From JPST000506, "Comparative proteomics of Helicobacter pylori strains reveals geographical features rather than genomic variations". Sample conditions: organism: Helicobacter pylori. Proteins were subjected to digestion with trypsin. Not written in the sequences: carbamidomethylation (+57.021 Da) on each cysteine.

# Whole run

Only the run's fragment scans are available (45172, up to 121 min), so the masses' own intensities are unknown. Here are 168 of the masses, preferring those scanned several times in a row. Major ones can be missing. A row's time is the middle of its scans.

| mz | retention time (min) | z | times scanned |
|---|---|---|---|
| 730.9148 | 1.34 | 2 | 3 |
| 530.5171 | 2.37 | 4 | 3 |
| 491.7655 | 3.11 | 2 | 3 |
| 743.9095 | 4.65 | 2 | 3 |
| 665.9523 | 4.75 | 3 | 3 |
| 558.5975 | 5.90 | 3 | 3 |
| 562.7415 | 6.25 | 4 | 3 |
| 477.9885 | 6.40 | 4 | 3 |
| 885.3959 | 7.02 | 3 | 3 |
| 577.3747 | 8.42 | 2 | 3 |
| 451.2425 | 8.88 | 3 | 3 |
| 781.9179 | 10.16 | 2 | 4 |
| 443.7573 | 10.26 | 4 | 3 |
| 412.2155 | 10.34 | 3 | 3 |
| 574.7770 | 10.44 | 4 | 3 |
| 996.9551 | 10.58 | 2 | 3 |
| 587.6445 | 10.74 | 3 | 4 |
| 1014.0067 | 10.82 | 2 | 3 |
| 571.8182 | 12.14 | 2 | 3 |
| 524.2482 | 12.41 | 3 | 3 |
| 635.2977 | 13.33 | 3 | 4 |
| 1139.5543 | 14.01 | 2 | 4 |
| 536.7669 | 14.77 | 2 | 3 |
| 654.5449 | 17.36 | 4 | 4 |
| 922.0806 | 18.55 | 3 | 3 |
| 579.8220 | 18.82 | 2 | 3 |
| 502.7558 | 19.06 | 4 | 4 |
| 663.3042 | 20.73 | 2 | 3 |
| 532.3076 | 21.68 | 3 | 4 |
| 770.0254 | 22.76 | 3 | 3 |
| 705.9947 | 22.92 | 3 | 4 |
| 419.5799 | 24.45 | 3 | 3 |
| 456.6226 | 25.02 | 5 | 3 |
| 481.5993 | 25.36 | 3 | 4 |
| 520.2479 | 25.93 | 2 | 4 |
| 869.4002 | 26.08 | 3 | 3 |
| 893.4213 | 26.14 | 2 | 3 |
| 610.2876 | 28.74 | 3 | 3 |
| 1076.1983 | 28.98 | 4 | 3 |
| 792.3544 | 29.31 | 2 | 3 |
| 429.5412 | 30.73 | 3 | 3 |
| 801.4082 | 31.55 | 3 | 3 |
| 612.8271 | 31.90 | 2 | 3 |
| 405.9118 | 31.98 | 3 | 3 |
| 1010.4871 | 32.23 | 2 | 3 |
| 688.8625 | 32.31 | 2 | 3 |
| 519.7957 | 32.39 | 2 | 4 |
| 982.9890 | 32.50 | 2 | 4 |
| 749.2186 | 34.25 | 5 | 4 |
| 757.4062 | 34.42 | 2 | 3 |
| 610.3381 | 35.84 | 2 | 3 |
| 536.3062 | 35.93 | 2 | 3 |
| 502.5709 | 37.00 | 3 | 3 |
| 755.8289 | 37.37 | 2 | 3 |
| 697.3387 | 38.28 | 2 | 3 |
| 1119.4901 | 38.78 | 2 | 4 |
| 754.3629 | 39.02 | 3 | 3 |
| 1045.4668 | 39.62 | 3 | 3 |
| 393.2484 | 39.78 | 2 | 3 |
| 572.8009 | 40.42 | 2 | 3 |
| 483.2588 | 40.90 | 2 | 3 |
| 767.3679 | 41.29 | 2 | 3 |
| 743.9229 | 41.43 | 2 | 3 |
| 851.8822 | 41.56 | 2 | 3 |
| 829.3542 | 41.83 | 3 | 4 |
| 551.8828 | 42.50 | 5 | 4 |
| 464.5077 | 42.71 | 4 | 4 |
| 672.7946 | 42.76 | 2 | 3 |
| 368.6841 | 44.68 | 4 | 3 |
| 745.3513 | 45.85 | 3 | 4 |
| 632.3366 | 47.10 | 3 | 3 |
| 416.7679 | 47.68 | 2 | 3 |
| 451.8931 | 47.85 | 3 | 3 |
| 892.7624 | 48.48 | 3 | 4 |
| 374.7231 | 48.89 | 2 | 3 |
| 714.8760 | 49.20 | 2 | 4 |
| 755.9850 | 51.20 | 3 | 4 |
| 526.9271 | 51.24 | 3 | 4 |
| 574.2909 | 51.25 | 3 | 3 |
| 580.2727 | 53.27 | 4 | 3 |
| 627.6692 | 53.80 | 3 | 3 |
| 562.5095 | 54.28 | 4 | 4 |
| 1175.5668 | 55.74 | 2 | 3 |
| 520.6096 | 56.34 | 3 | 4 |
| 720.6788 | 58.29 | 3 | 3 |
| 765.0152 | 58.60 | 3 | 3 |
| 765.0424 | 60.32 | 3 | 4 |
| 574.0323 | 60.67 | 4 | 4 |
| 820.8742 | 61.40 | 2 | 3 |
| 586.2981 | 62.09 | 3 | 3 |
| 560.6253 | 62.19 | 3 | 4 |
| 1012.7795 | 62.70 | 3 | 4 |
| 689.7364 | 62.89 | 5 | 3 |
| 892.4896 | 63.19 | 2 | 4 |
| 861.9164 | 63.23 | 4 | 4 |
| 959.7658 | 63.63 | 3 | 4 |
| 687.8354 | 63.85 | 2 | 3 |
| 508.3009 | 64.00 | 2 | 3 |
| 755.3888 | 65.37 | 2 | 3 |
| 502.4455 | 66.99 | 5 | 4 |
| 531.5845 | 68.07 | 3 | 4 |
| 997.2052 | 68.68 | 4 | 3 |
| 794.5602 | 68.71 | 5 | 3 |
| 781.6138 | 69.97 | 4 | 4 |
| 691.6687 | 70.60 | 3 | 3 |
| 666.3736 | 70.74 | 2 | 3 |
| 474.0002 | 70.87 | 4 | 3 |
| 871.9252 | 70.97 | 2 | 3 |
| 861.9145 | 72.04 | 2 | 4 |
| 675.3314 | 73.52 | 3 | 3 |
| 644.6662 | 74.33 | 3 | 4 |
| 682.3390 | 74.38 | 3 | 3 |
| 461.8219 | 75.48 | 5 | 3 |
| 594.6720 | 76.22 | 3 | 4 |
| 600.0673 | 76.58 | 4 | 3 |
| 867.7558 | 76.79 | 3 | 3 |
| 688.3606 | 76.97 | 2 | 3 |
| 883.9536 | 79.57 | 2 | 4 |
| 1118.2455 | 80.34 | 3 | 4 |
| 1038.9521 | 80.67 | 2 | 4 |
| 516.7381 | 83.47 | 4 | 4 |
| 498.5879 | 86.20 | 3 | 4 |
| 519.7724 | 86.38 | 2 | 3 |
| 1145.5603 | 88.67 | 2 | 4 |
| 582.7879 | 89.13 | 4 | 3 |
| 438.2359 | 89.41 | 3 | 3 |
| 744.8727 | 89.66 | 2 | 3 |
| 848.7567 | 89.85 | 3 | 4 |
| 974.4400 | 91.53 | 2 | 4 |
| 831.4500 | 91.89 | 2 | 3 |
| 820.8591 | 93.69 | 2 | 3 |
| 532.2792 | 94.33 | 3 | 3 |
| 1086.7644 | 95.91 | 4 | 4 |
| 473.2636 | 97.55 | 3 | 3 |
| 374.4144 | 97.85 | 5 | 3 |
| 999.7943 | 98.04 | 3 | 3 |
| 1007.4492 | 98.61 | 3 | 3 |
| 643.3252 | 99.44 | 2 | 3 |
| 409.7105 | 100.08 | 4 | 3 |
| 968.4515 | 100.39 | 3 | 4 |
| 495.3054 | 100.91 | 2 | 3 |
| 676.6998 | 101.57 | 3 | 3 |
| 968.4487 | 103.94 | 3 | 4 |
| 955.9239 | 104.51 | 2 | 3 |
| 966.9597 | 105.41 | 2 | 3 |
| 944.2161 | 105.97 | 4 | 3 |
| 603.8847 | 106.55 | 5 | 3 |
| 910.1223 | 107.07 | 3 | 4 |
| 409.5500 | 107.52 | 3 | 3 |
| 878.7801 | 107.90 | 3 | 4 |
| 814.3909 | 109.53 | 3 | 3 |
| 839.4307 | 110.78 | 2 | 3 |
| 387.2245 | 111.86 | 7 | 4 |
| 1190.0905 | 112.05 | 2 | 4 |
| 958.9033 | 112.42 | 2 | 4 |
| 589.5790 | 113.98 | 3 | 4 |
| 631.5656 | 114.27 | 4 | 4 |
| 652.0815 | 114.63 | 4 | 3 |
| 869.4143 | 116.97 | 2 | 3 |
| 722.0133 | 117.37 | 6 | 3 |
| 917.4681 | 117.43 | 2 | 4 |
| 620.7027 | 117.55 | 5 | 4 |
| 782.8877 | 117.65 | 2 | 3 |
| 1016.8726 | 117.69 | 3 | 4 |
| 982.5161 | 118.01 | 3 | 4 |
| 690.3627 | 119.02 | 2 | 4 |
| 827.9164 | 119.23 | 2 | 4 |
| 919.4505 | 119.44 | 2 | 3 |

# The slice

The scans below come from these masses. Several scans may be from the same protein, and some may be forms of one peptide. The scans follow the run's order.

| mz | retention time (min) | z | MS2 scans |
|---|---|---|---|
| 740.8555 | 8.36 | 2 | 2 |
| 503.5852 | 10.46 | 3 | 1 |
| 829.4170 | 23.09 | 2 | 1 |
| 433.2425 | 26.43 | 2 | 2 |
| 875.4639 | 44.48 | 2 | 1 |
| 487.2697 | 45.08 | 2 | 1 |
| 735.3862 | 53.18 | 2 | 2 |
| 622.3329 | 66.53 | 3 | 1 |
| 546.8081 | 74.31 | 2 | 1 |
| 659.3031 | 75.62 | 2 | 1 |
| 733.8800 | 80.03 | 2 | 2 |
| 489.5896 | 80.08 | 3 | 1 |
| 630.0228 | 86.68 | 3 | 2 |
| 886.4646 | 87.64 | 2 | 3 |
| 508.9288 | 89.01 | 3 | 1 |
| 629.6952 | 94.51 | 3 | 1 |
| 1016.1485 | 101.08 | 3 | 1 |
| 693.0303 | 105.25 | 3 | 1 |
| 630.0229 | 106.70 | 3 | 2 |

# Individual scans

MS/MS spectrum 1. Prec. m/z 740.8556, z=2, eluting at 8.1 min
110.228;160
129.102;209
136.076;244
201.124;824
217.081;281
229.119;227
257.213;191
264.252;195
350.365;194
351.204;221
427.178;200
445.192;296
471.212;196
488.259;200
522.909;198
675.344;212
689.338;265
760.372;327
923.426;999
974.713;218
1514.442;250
Hits:
1) DIDTLYANSGAQGR (0.90)
Protein: Vacuolating cytotoxin autotransporter (vacA, Q9ZHU8)
Matched peaks: 136.076 is Imm-Y; 201.124 is a2; 217.081 is DT internal; 229.119 is b2; 427.178 is b4-H2O; 445.192 is b4; 488.259 is y5; 689.338 is y7; 760.372 is y8; 923.426 is y9

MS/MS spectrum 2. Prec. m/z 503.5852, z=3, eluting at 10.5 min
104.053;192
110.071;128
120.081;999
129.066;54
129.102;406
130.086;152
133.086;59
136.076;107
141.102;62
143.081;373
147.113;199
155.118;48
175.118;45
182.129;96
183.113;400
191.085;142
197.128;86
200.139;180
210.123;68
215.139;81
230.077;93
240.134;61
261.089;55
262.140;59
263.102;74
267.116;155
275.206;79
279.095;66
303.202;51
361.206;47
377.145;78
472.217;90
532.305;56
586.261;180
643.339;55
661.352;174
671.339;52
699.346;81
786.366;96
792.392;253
Hits:
1) QVFDNIMEEQKK (0.90)
Protein: Outer membrane protein (HK440_04060, A0AAE7AR21)
Matched peaks: 104.053 is Imm-M; 120.081 is Imm-F; 129.102 is y1-H2O; 130.086 is y1-NH3; 147.113 is y1; 200.139 is a2; 210.123 is b2-H2O; 230.077 is DN internal; 261.089 is ME internal; 263.102 is FD internal; 275.206 is y2; 377.145 is FDN internal; 472.217 is b4-H2O; 532.305 is y4; 586.261 is b5-H2O; 643.339 is y5-H2O; 661.352 is y5; 699.346 is b6-H2O; 792.392 is y6

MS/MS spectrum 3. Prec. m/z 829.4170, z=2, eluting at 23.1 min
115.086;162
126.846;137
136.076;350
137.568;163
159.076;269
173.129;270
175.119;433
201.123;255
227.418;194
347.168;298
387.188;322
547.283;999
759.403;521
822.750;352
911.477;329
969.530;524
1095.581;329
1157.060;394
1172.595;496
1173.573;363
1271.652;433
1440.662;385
Hits:
1) VTGEVNFNHLTVGDR (0.99)
Protein: Vacuolating cytotoxin autotransporter (vacA, Q9ZHU8)
Matched peaks: 159.076 is TG internal; 173.129 is a2; 175.119 is y1; 201.123 is b2; 347.168 is y3; 387.188 is b4; 547.283 is y5; 911.477 is y8; 1172.595 is y10; 1271.652 is y11

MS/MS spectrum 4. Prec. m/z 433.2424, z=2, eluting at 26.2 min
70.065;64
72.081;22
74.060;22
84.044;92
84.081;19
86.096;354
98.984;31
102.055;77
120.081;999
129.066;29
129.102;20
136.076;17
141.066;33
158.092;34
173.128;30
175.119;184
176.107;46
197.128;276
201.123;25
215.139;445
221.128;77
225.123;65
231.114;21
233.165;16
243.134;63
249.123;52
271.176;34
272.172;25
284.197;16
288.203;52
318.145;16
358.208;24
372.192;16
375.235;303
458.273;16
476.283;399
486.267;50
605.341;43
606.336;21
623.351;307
Hits:
1) ELFTSLR (0.99)
Protein: Phosphogluconate dehydratase (edd, Q9ZKB3)
Matched peaks: 74.060 is Imm-T; 84.044 is Imm-E-H2O; 86.096 is Imm-L/I; 102.055 is a1; 120.081 is Imm-F; 158.092 is y1-NH3; 173.128 is SL-CO internal; 175.119 is y1; 201.123 is SL internal; 215.139 is a2; 221.128 is FT-CO internal; 225.123 is b2-H2O; 231.114 is FT-H2O internal; 243.134 is b2; 249.123 is FT internal; 271.176 is y2-NH3; 288.203 is y2; 358.208 is y3-NH3; 372.192 is b3-H2O; 375.235 is y3; 458.273 is y4-H2O; 476.283 is y4; 605.341 is y5-H2O; 623.351 is y5

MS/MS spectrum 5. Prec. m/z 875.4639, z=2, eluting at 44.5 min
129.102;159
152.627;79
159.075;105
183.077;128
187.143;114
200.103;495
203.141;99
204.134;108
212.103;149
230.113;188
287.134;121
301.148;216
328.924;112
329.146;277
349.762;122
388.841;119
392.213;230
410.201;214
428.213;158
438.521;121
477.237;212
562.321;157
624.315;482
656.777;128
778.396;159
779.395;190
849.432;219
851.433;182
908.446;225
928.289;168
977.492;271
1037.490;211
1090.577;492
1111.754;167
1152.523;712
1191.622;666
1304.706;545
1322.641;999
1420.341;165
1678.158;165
Hits:
1) ASSTVLTLQASEGITSGK (0.99)
Protein: Vacuolating cytotoxin autotransporter (vacA, Q9ZHU8)
Matched peaks: 129.102 is y1-H2O; 159.075 is b2; 204.134 is y2; 287.134 is QAS internal; 329.146 is b4-H2O; 392.213 is y4; 428.213 is b5-H2O; 562.321 is y6; 778.396 is y8; 849.432 is y9; 977.492 is y10; 1090.577 is y11; 1191.622 is y12; 1304.706 is y13
Likely interfering peptide: AQTQGLDEGNLFNSTR [z=2] - 200.103 is b2; 301.148 is b3; 624.315 is y5; 851.433 is y7; 1152.523 is y10; 1322.641 is y12

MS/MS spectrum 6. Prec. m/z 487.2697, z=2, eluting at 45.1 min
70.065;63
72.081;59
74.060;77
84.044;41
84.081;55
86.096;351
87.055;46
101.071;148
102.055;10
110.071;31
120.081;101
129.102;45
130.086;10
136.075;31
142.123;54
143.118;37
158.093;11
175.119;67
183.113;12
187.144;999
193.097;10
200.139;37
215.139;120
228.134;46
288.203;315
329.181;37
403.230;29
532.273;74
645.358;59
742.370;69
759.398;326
Hits:
1) TINLEDLR (0.99)
Protein: Outer membrane protein (HK440_04060, A0AAE7AR21)
Matched peaks: 74.060 is a1; 84.044 is Imm-E-H2O; 86.096 is Imm-L/I; 87.055 is Imm-N; 102.055 is Imm-E; 158.093 is y1-NH3; 175.119 is y1; 187.144 is a2; 200.139 is IN-CO internal; 215.139 is b2; 228.134 is IN internal; 288.203 is y2; 329.181 is b3; 403.230 is y3; 532.273 is y4; 645.358 is y5; 742.370 is y6-NH3; 759.398 is y6

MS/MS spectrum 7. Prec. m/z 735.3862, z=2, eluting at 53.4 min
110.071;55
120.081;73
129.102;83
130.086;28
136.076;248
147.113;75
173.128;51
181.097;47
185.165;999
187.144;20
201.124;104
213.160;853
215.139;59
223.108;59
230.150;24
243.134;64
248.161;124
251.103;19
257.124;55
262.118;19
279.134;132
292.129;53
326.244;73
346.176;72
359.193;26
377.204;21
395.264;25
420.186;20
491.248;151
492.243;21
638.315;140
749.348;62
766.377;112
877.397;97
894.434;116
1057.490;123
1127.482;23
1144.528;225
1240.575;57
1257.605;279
Hits:
1) IVLSYQQFNETK (0.99)
Protein: Outer membrane protein (HK440_04060, A0AAE7AR21)
Matched peaks: 120.081 is Imm-F; 129.102 is y1-H2O; 130.086 is y1-NH3; 136.076 is Imm-Y; 147.113 is y1; 173.128 is LS-CO internal; 185.165 is a2; 201.124 is LS internal; 213.160 is b2; 223.108 is SY-CO internal; 230.150 is y2-H2O; 248.161 is y2; 251.103 is SY internal; 257.124 is QQ internal; 262.118 is FN internal; 292.129 is YQ internal; 326.244 is b3; 359.193 is y3-H2O; 377.204 is y3; 395.264 is b4-H2O; 420.186 is YQQ internal; 491.248 is y4; 492.243 is LSYQ internal; 638.315 is y5; 749.348 is y6-NH3; 766.377 is y6; 894.434 is y7; 1057.490 is y8; 1144.528 is y9; 1240.575 is y10-NH3; 1257.605 is y10

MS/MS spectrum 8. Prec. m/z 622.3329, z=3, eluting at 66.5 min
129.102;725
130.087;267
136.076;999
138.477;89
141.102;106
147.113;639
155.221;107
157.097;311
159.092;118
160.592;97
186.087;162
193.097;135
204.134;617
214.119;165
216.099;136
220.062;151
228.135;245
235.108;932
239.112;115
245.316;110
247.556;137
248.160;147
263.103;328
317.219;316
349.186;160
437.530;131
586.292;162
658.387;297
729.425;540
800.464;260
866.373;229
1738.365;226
Hits:
1) VGGYTASLTTNAANLNIGK (0.90)
Protein: Vacuolating cytotoxin autotransporter (vacA, Q9ZHU8)
Matched peaks: 129.102 is a2; 130.087 is y1-NH3; 136.076 is Imm-Y; 147.113 is y1; 157.097 is b2; 186.087 is NA internal; 204.134 is y2; 214.119 is b3; 216.099 is TN internal; 228.135 is NL internal; 317.219 is y3; 658.387 is y6; 729.425 is y7; 800.464 is y8

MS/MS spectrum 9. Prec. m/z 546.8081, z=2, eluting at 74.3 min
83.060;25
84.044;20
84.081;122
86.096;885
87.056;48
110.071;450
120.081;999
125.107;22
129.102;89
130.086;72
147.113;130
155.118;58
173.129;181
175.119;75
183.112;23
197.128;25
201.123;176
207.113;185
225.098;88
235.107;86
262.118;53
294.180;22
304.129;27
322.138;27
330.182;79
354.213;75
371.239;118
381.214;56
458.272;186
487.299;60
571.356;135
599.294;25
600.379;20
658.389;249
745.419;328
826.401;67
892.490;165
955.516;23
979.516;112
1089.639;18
Hits:
1) LSFSSLSPVR (0.99)
Protein: Outer membrane protein (HK440_04060, A0AAE7AR21)
Matched peaks: 86.096 is Imm-L/I; 120.081 is Imm-F; 173.129 is a2; 175.119 is y1; 183.112 is b2-H2O; 197.128 is PV internal; 201.123 is b2; 207.113 is SF-CO internal; 235.107 is SF internal; 304.129 is SFS-H2O internal; 322.138 is SFS internal; 330.182 is b3-H2O; 354.213 is y3-NH3; 371.239 is y3; 458.272 is y4; 571.356 is y5; 658.389 is y6; 745.419 is y7; 892.490 is y8; 979.516 is y9

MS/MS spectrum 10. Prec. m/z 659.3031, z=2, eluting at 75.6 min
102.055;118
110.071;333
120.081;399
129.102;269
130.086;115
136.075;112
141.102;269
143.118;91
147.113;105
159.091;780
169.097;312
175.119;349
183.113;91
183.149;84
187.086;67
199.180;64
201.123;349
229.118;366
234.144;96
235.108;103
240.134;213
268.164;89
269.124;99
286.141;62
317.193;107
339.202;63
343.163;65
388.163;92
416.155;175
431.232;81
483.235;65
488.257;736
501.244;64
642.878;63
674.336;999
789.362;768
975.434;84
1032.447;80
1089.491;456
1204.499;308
Hits:
1) IDGGWDWGNAAR (0.99)
Protein: Vacuolating cytotoxin autotransporter (vacA, Q9ZHU8)
Matched peaks: 159.091 is Imm-W; 175.119 is y1; 201.123 is a2; 229.118 is b2; 286.141 is b3; 317.193 is y3; 343.163 is b4; 416.155 is DGGW internal; 431.232 is y4; 488.257 is y5; 674.336 is y6; 789.362 is y7; 975.434 is y8; 1032.447 is y9; 1089.491 is y10; 1204.499 is y11

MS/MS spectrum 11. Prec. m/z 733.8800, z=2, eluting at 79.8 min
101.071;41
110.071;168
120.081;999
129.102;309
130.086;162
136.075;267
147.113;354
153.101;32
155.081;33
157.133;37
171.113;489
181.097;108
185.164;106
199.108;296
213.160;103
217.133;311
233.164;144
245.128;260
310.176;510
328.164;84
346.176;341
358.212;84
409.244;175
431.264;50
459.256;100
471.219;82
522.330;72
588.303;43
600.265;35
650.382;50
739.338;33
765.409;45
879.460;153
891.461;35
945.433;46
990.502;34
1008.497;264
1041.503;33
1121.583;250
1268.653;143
Hits:
1) TPFLENDQLVYK (0.99)
Protein: Phosphogluconate dehydratase (edd, Q9ZKB3)
Matched peaks: 101.071 is Imm-Q; 120.081 is Imm-F; 129.102 is y1-H2O; 130.086 is y1-NH3; 136.075 is Imm-Y; 147.113 is y1; 171.113 is a2; 181.097 is b2-H2O; 185.164 is LV-CO internal; 199.108 is b2; 213.160 is LV internal; 217.133 is PF-CO internal; 245.128 is PF internal; 310.176 is y2; 328.164 is b3-H2O; 346.176 is b3; 358.212 is PFL internal; 409.244 is y3; 431.264 is a4; 459.256 is b4; 471.219 is NDQL internal; 522.330 is y4; 588.303 is b5; 650.382 is y5; 765.409 is y6; 879.460 is y7; 945.433 is b8; 1008.497 is y8; 1121.583 is y9; 1268.653 is y10

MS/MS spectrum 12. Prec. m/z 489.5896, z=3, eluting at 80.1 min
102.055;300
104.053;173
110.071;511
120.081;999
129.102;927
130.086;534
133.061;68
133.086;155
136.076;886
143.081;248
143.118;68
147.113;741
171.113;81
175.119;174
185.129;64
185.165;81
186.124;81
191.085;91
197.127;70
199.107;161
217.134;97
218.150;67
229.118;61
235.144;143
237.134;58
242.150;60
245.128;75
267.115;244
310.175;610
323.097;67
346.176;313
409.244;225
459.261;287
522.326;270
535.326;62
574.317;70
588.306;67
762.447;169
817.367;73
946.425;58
Same neutral mass as scan 11, in a different charge state and at about the same time. Shared peaks include scan 11's b2, b3, b4, b5, y1, y2, y3 and y4.
Hits:
1) TPFLENDQLVYK (0.99)
Protein: Phosphogluconate dehydratase (edd, Q9ZKB3)
Matched peaks: 102.055 is Imm-E; 120.081 is Imm-F; 129.102 is y1-H2O; 130.086 is y1-NH3; 136.076 is Imm-Y; 147.113 is y1; 171.113 is a2; 199.107 is b2; 217.134 is PF-CO internal; 242.150 is QL internal; 245.128 is PF internal; 310.175 is y2; 346.176 is b3; 409.244 is y3; 459.261 is b4; 522.326 is y4; 588.306 is b5; 817.367 is b7

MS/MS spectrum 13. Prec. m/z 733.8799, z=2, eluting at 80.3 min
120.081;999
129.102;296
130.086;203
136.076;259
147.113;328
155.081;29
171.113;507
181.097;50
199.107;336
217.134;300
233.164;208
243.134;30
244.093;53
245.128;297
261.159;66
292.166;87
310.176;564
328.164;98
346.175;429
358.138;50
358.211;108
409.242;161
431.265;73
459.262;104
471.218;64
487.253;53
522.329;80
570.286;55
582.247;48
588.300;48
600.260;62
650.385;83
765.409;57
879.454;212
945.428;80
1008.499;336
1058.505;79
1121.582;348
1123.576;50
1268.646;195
Same precursor as scan 11. Shared peaks include that scan's y3, y4, y5, y6, y7, y8, y9 and y10.
Hits:
1) TPFLENDQLVYK (0.99)
Protein: Phosphogluconate dehydratase (edd, Q9ZKB3)
Matched peaks: 120.081 is Imm-F; 129.102 is y1-H2O; 130.086 is y1-NH3; 136.076 is Imm-Y; 147.113 is y1; 171.113 is a2; 181.097 is b2-H2O; 199.107 is b2; 217.134 is PF-CO internal; 233.164 is FL-CO internal; 243.134 is LE internal; 244.093 is EN internal; 245.128 is PF internal; 261.159 is FL internal; 292.166 is y2-H2O; 310.176 is y2; 328.164 is b3-H2O; 346.175 is b3; 358.138 is NDQ internal; 358.211 is PFL internal; 409.242 is y3; 431.265 is a4; 459.262 is b4; 471.218 is NDQL internal; 487.253 is PFLE internal; 522.329 is y4; 570.286 is b5-H2O; 588.300 is b5; 650.385 is y5; 765.409 is y6; 879.454 is y7; 945.428 is b8; 1008.499 is y8; 1058.505 is b9; 1121.582 is y9; 1268.646 is y10

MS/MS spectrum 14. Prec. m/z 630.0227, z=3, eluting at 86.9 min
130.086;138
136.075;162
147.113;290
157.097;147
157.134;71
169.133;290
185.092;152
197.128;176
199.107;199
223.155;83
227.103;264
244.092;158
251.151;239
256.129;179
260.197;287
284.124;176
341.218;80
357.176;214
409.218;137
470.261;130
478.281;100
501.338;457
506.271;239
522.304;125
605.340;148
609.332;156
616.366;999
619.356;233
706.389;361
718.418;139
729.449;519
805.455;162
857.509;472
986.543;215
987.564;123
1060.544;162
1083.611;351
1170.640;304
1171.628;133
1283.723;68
Hits:
1) VPSAIHLSPEGALN(+0.98)GAIIK (0.99)
Protein: Phosphogluconate dehydratase (edd, Q9ZKB3)
Matched peaks: 130.086 is y1-NH3; 147.113 is y1; 157.097 is PS-CO internal; 169.133 is a2; 185.092 is PS internal; 197.128 is b2; 199.107 is PE-CO internal; 223.155 is IH-CO internal; 227.103 is PE internal; 244.092 is N(+0.98)GA internal; 251.151 is IH internal; 256.129 is PSA internal; 260.197 is y2; 284.124 is PEG internal; 357.176 is GALN(+0.98) internal; 409.218 is SAIH internal; 501.338 is y5; 506.271 is PSAIH internal; 605.340 is b6; 616.366 is y6; 619.356 is PSAIHL internal; 718.418 is b7; 729.449 is y7; 805.455 is b8; 857.509 is y9; 986.543 is y10; 1083.611 is y11; 1170.640 is y12; 1283.723 is y13

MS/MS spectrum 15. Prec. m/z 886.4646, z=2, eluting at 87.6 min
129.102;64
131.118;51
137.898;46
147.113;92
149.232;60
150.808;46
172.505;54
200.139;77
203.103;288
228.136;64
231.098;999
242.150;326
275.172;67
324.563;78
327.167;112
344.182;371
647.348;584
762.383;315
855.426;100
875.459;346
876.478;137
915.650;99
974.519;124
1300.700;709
Hits:
1) TEIQPTQVIDGPFAGAK (0.99)
Protein: Vacuolating cytotoxin autotransporter (vacA, Q9ZHU8)
Matched peaks: 129.102 is y1-H2O; 147.113 is y1; 200.139 is y2-H2O; 203.103 is a2; 228.136 is QV internal; 231.098 is b2; 242.150 is IQ internal; 275.172 is y3; 327.167 is QPT internal; 344.182 is b3; 647.348 is y7; 762.383 is y8; 875.459 is y9; 974.519 is y10; 1300.700 is y13

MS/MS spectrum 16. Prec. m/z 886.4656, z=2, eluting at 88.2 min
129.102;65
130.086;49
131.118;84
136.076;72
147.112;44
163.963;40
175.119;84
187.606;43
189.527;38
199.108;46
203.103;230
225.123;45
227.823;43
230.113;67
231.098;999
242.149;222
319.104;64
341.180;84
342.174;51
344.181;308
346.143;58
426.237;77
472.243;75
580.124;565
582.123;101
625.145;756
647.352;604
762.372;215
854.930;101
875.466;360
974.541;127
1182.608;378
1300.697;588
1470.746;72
The same precursor as scan 15. The peaks in common include that scan's b2, b3, y1, y7, y8, y9, y10 and y13.
Hits:
1) TEIQPTQVIDGPFAGAK (0.99)
Protein: Vacuolating cytotoxin autotransporter (vacA, Q9ZHU8)
Matched peaks: 129.102 is y1-H2O; 130.086 is y1-NH3; 147.112 is y1; 199.108 is PT internal; 203.103 is a2; 230.113 is TQ internal; 231.098 is b2; 242.149 is IQ internal; 344.181 is b3; 426.237 is PTQV internal; 472.243 is b4; 647.352 is y7; 762.372 is y8; 875.466 is y9; 974.541 is y10; 1182.608 is b11; 1300.697 is y13

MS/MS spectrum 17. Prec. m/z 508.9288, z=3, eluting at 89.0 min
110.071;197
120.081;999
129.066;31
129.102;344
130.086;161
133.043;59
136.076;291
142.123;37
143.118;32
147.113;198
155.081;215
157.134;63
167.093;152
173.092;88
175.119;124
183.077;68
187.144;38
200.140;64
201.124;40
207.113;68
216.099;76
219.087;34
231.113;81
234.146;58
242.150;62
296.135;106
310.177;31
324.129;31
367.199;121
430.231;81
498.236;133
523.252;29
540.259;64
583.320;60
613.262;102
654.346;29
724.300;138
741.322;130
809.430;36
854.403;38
Hits:
1) LTTNLGALQDMGYK (0.99)
Protein: Phosphogluconate dehydratase (edd, Q9ZKB3)
Matched peaks: 129.102 is y1-H2O; 130.086 is y1-NH3; 136.076 is Imm-Y; 147.113 is y1; 187.144 is a2; 242.150 is LGA internal; 310.177 is y2; 367.199 is y3; 430.231 is b4; 498.236 is y4; 583.320 is b6-NH3; 613.262 is y5; 654.346 is b7-NH3; 724.300 is y6-NH3; 741.322 is y6; 854.403 is y7

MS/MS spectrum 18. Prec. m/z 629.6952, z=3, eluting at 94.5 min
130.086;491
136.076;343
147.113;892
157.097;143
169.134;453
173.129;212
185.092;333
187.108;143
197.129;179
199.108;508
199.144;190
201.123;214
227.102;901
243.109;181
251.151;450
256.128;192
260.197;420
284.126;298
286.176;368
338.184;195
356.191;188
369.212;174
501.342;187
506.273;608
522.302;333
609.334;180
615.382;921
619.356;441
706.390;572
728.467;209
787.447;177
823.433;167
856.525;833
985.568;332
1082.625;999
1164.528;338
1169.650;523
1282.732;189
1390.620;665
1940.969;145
Relative to scan 14, the neutral mass is about 0.98 Da lighter. Shared peaks include scan 14's b2, y1, y2 and y5. Shifted by that mass: that scan's y6 to 615.382, y7 to 728.467, y9 to 856.525, y10 to 985.568, y11 to 1082.625.
Hits:
1) VPSAIHLSPEGALNGAIIK (0.99)
Protein: Phosphogluconate dehydratase (edd, Q9ZKB3)
Matched peaks: 130.086 is y1-NH3; 147.113 is y1; 157.097 is PS-CO internal; 169.134 is a2; 173.129 is LS-CO internal; 185.092 is PS internal; 197.129 is b2; 199.108 is PE-CO internal; 201.123 is LS internal; 227.102 is PE internal; 243.109 is NGA internal; 251.151 is IH internal; 256.128 is PSA internal; 260.197 is y2; 284.126 is PEG internal; 338.184 is HLS internal; 356.191 is GALN internal; 369.212 is PSAI internal; 501.342 is y5; 506.273 is PSAIH internal; 615.382 is y6; 619.356 is PSAIHL internal; 728.467 is y7; 787.447 is b8-H2O; 856.525 is y9; 985.568 is y10; 1082.625 is y11; 1169.650 is y12; 1282.732 is y13

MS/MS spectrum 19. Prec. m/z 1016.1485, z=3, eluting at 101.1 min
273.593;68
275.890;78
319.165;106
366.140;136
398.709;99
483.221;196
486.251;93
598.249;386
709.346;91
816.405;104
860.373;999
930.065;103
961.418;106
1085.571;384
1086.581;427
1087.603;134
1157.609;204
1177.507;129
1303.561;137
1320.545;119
Hits:
1) GKTDLDVSLLN(+0.98)GAGVDGLGSNTTPTNNDDGK (0.60)
Protein: Outer membrane protein (HK440_04060, A0AAE7AR21), if the peptide is right
Matched peaks: 319.165 is y3; 816.405 is b8; 860.373 is y8; 961.418 is y9; 1157.609 is b11; 1303.561 is y13-NH3; 1320.545 is y13

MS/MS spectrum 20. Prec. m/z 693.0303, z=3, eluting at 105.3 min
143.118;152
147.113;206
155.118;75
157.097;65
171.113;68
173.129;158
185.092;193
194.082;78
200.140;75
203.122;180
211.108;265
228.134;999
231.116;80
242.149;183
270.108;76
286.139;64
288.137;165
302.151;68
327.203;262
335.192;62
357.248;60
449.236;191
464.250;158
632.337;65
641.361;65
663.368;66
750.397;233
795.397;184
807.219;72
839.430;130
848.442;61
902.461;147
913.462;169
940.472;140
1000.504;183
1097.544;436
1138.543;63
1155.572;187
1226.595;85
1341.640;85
Hits:
1) LQYVGAYLAPSYSTINTSK via the M+1 peak (0.99)
Protein: Vacuolating cytotoxin autotransporter (vacA, Q9ZHU8)
Matched peaks: 147.113 is y1; 228.134 is VGA internal; 242.149 is b2; 335.192 is y3; 449.236 is y4; 632.337 is b6; 663.368 is y6; 750.397 is y7; 795.397 is b7; 913.462 is y8; 1000.504 is y9; 1097.544 is y10

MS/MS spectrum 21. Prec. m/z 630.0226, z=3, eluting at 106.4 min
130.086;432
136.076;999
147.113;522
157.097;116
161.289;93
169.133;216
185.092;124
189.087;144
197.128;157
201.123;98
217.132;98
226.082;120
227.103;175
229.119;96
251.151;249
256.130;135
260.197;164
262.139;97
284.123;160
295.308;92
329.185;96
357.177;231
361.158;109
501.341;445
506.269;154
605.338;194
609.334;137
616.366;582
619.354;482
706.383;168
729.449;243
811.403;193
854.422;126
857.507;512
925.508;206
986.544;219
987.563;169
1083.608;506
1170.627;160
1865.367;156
Same precursor as scan 14, but 19 min later. Recurring here: scan 14's y2, y5, y6, y7, y9, y10, y11 and y12.
Hits:
1) VPSAIHLSPEGALN(+0.98)GAIIK (0.99)
Protein: Phosphogluconate dehydratase (edd, Q9ZKB3)
Matched peaks: 130.086 is y1-NH3; 147.113 is y1; 157.097 is PS-CO internal; 169.133 is a2; 185.092 is PS internal; 197.128 is b2; 201.123 is LS internal; 227.103 is PE internal; 229.119 is LN(+0.98) internal; 251.151 is IH internal; 256.130 is PSA internal; 260.197 is y2; 284.123 is PEG internal; 357.177 is GALN(+0.98) internal; 501.341 is y5; 506.269 is PSAIH internal; 605.338 is b6; 616.366 is y6; 619.354 is PSAIHL internal; 729.449 is y7; 857.507 is y9; 986.544 is y10; 1083.608 is y11; 1170.627 is y12

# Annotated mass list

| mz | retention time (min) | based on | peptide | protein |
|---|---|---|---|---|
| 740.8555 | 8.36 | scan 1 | DIDTLYANSGAQGR | vacA |
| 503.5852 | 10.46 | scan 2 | QVFDNIMEEQKK | Outer membrane protein (A0AAE7AR21) |
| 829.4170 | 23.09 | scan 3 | VTGEVNFNHLTVGDR | vacA |
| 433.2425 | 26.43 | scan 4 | ELFTSLR | edd |
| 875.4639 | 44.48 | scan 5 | ASSTVLTLQASEGITSGK | vacA |
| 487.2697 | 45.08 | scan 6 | TINLEDLR | Outer membrane protein (A0AAE7AR21) |
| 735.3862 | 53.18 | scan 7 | IVLSYQQFNETK | Outer membrane protein (A0AAE7AR21) |
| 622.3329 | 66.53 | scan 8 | VGGYTASLTTNAANLNIGK | vacA |
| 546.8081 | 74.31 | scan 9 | LSFSSLSPVR | Outer membrane protein (A0AAE7AR21) |
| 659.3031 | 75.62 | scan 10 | IDGGWDWGNAAR | vacA |
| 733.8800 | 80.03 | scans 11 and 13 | TPFLENDQLVYK | edd |
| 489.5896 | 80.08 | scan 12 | TPFLENDQLVYK | edd |
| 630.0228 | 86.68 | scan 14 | VPSAIHLSPEGALN(+0.98)GAIIK | edd |
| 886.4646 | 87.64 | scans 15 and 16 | TEIQPTQVIDGPFAGAK | vacA |
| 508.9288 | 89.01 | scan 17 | LTTNLGALQDMGYK | edd |
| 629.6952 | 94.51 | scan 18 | VPSAIHLSPEGALNGAIIK | edd |
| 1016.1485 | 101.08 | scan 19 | GKTDLDVSLLN(+0.98)GAGVDGLGSNTTPTNNDDGK (uncertain) | Outer membrane protein (A0AAE7AR21), if the peptide is right |
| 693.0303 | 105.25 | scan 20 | LQYVGAYLAPSYSTINTSK via the M+1 peak | vacA |
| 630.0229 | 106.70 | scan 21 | VPSAIHLSPEGALN(+0.98)GAIIK | edd |

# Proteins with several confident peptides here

- Scans 1, 3, 5, 8, 10, 15, 16 and 20: 7 peptides of Vacuolating cytotoxin autotransporter (vacA, Q9ZHU8). These scans cover residues 109-120, 215-232, 262-295, 373-389, 408-426 and 896-909 of its 1291 residues.
- Scans 2, 6, 7 and 9: 4 peptides of Outer membrane protein (HK440_04060, A0AAE7AR21). These scans cover residues 81-90, 138-161 and 374-381 of its 698 residues. Scan 19 may belong here too.
- Scans 4, 11, 12, 13, 14, 17, 18 and 21: 4 peptides of Phosphogluconate dehydratase (edd, Q9ZKB3). These scans cover residues 383-394, 489-502, 518-536 and 585-591 of its 608 residues.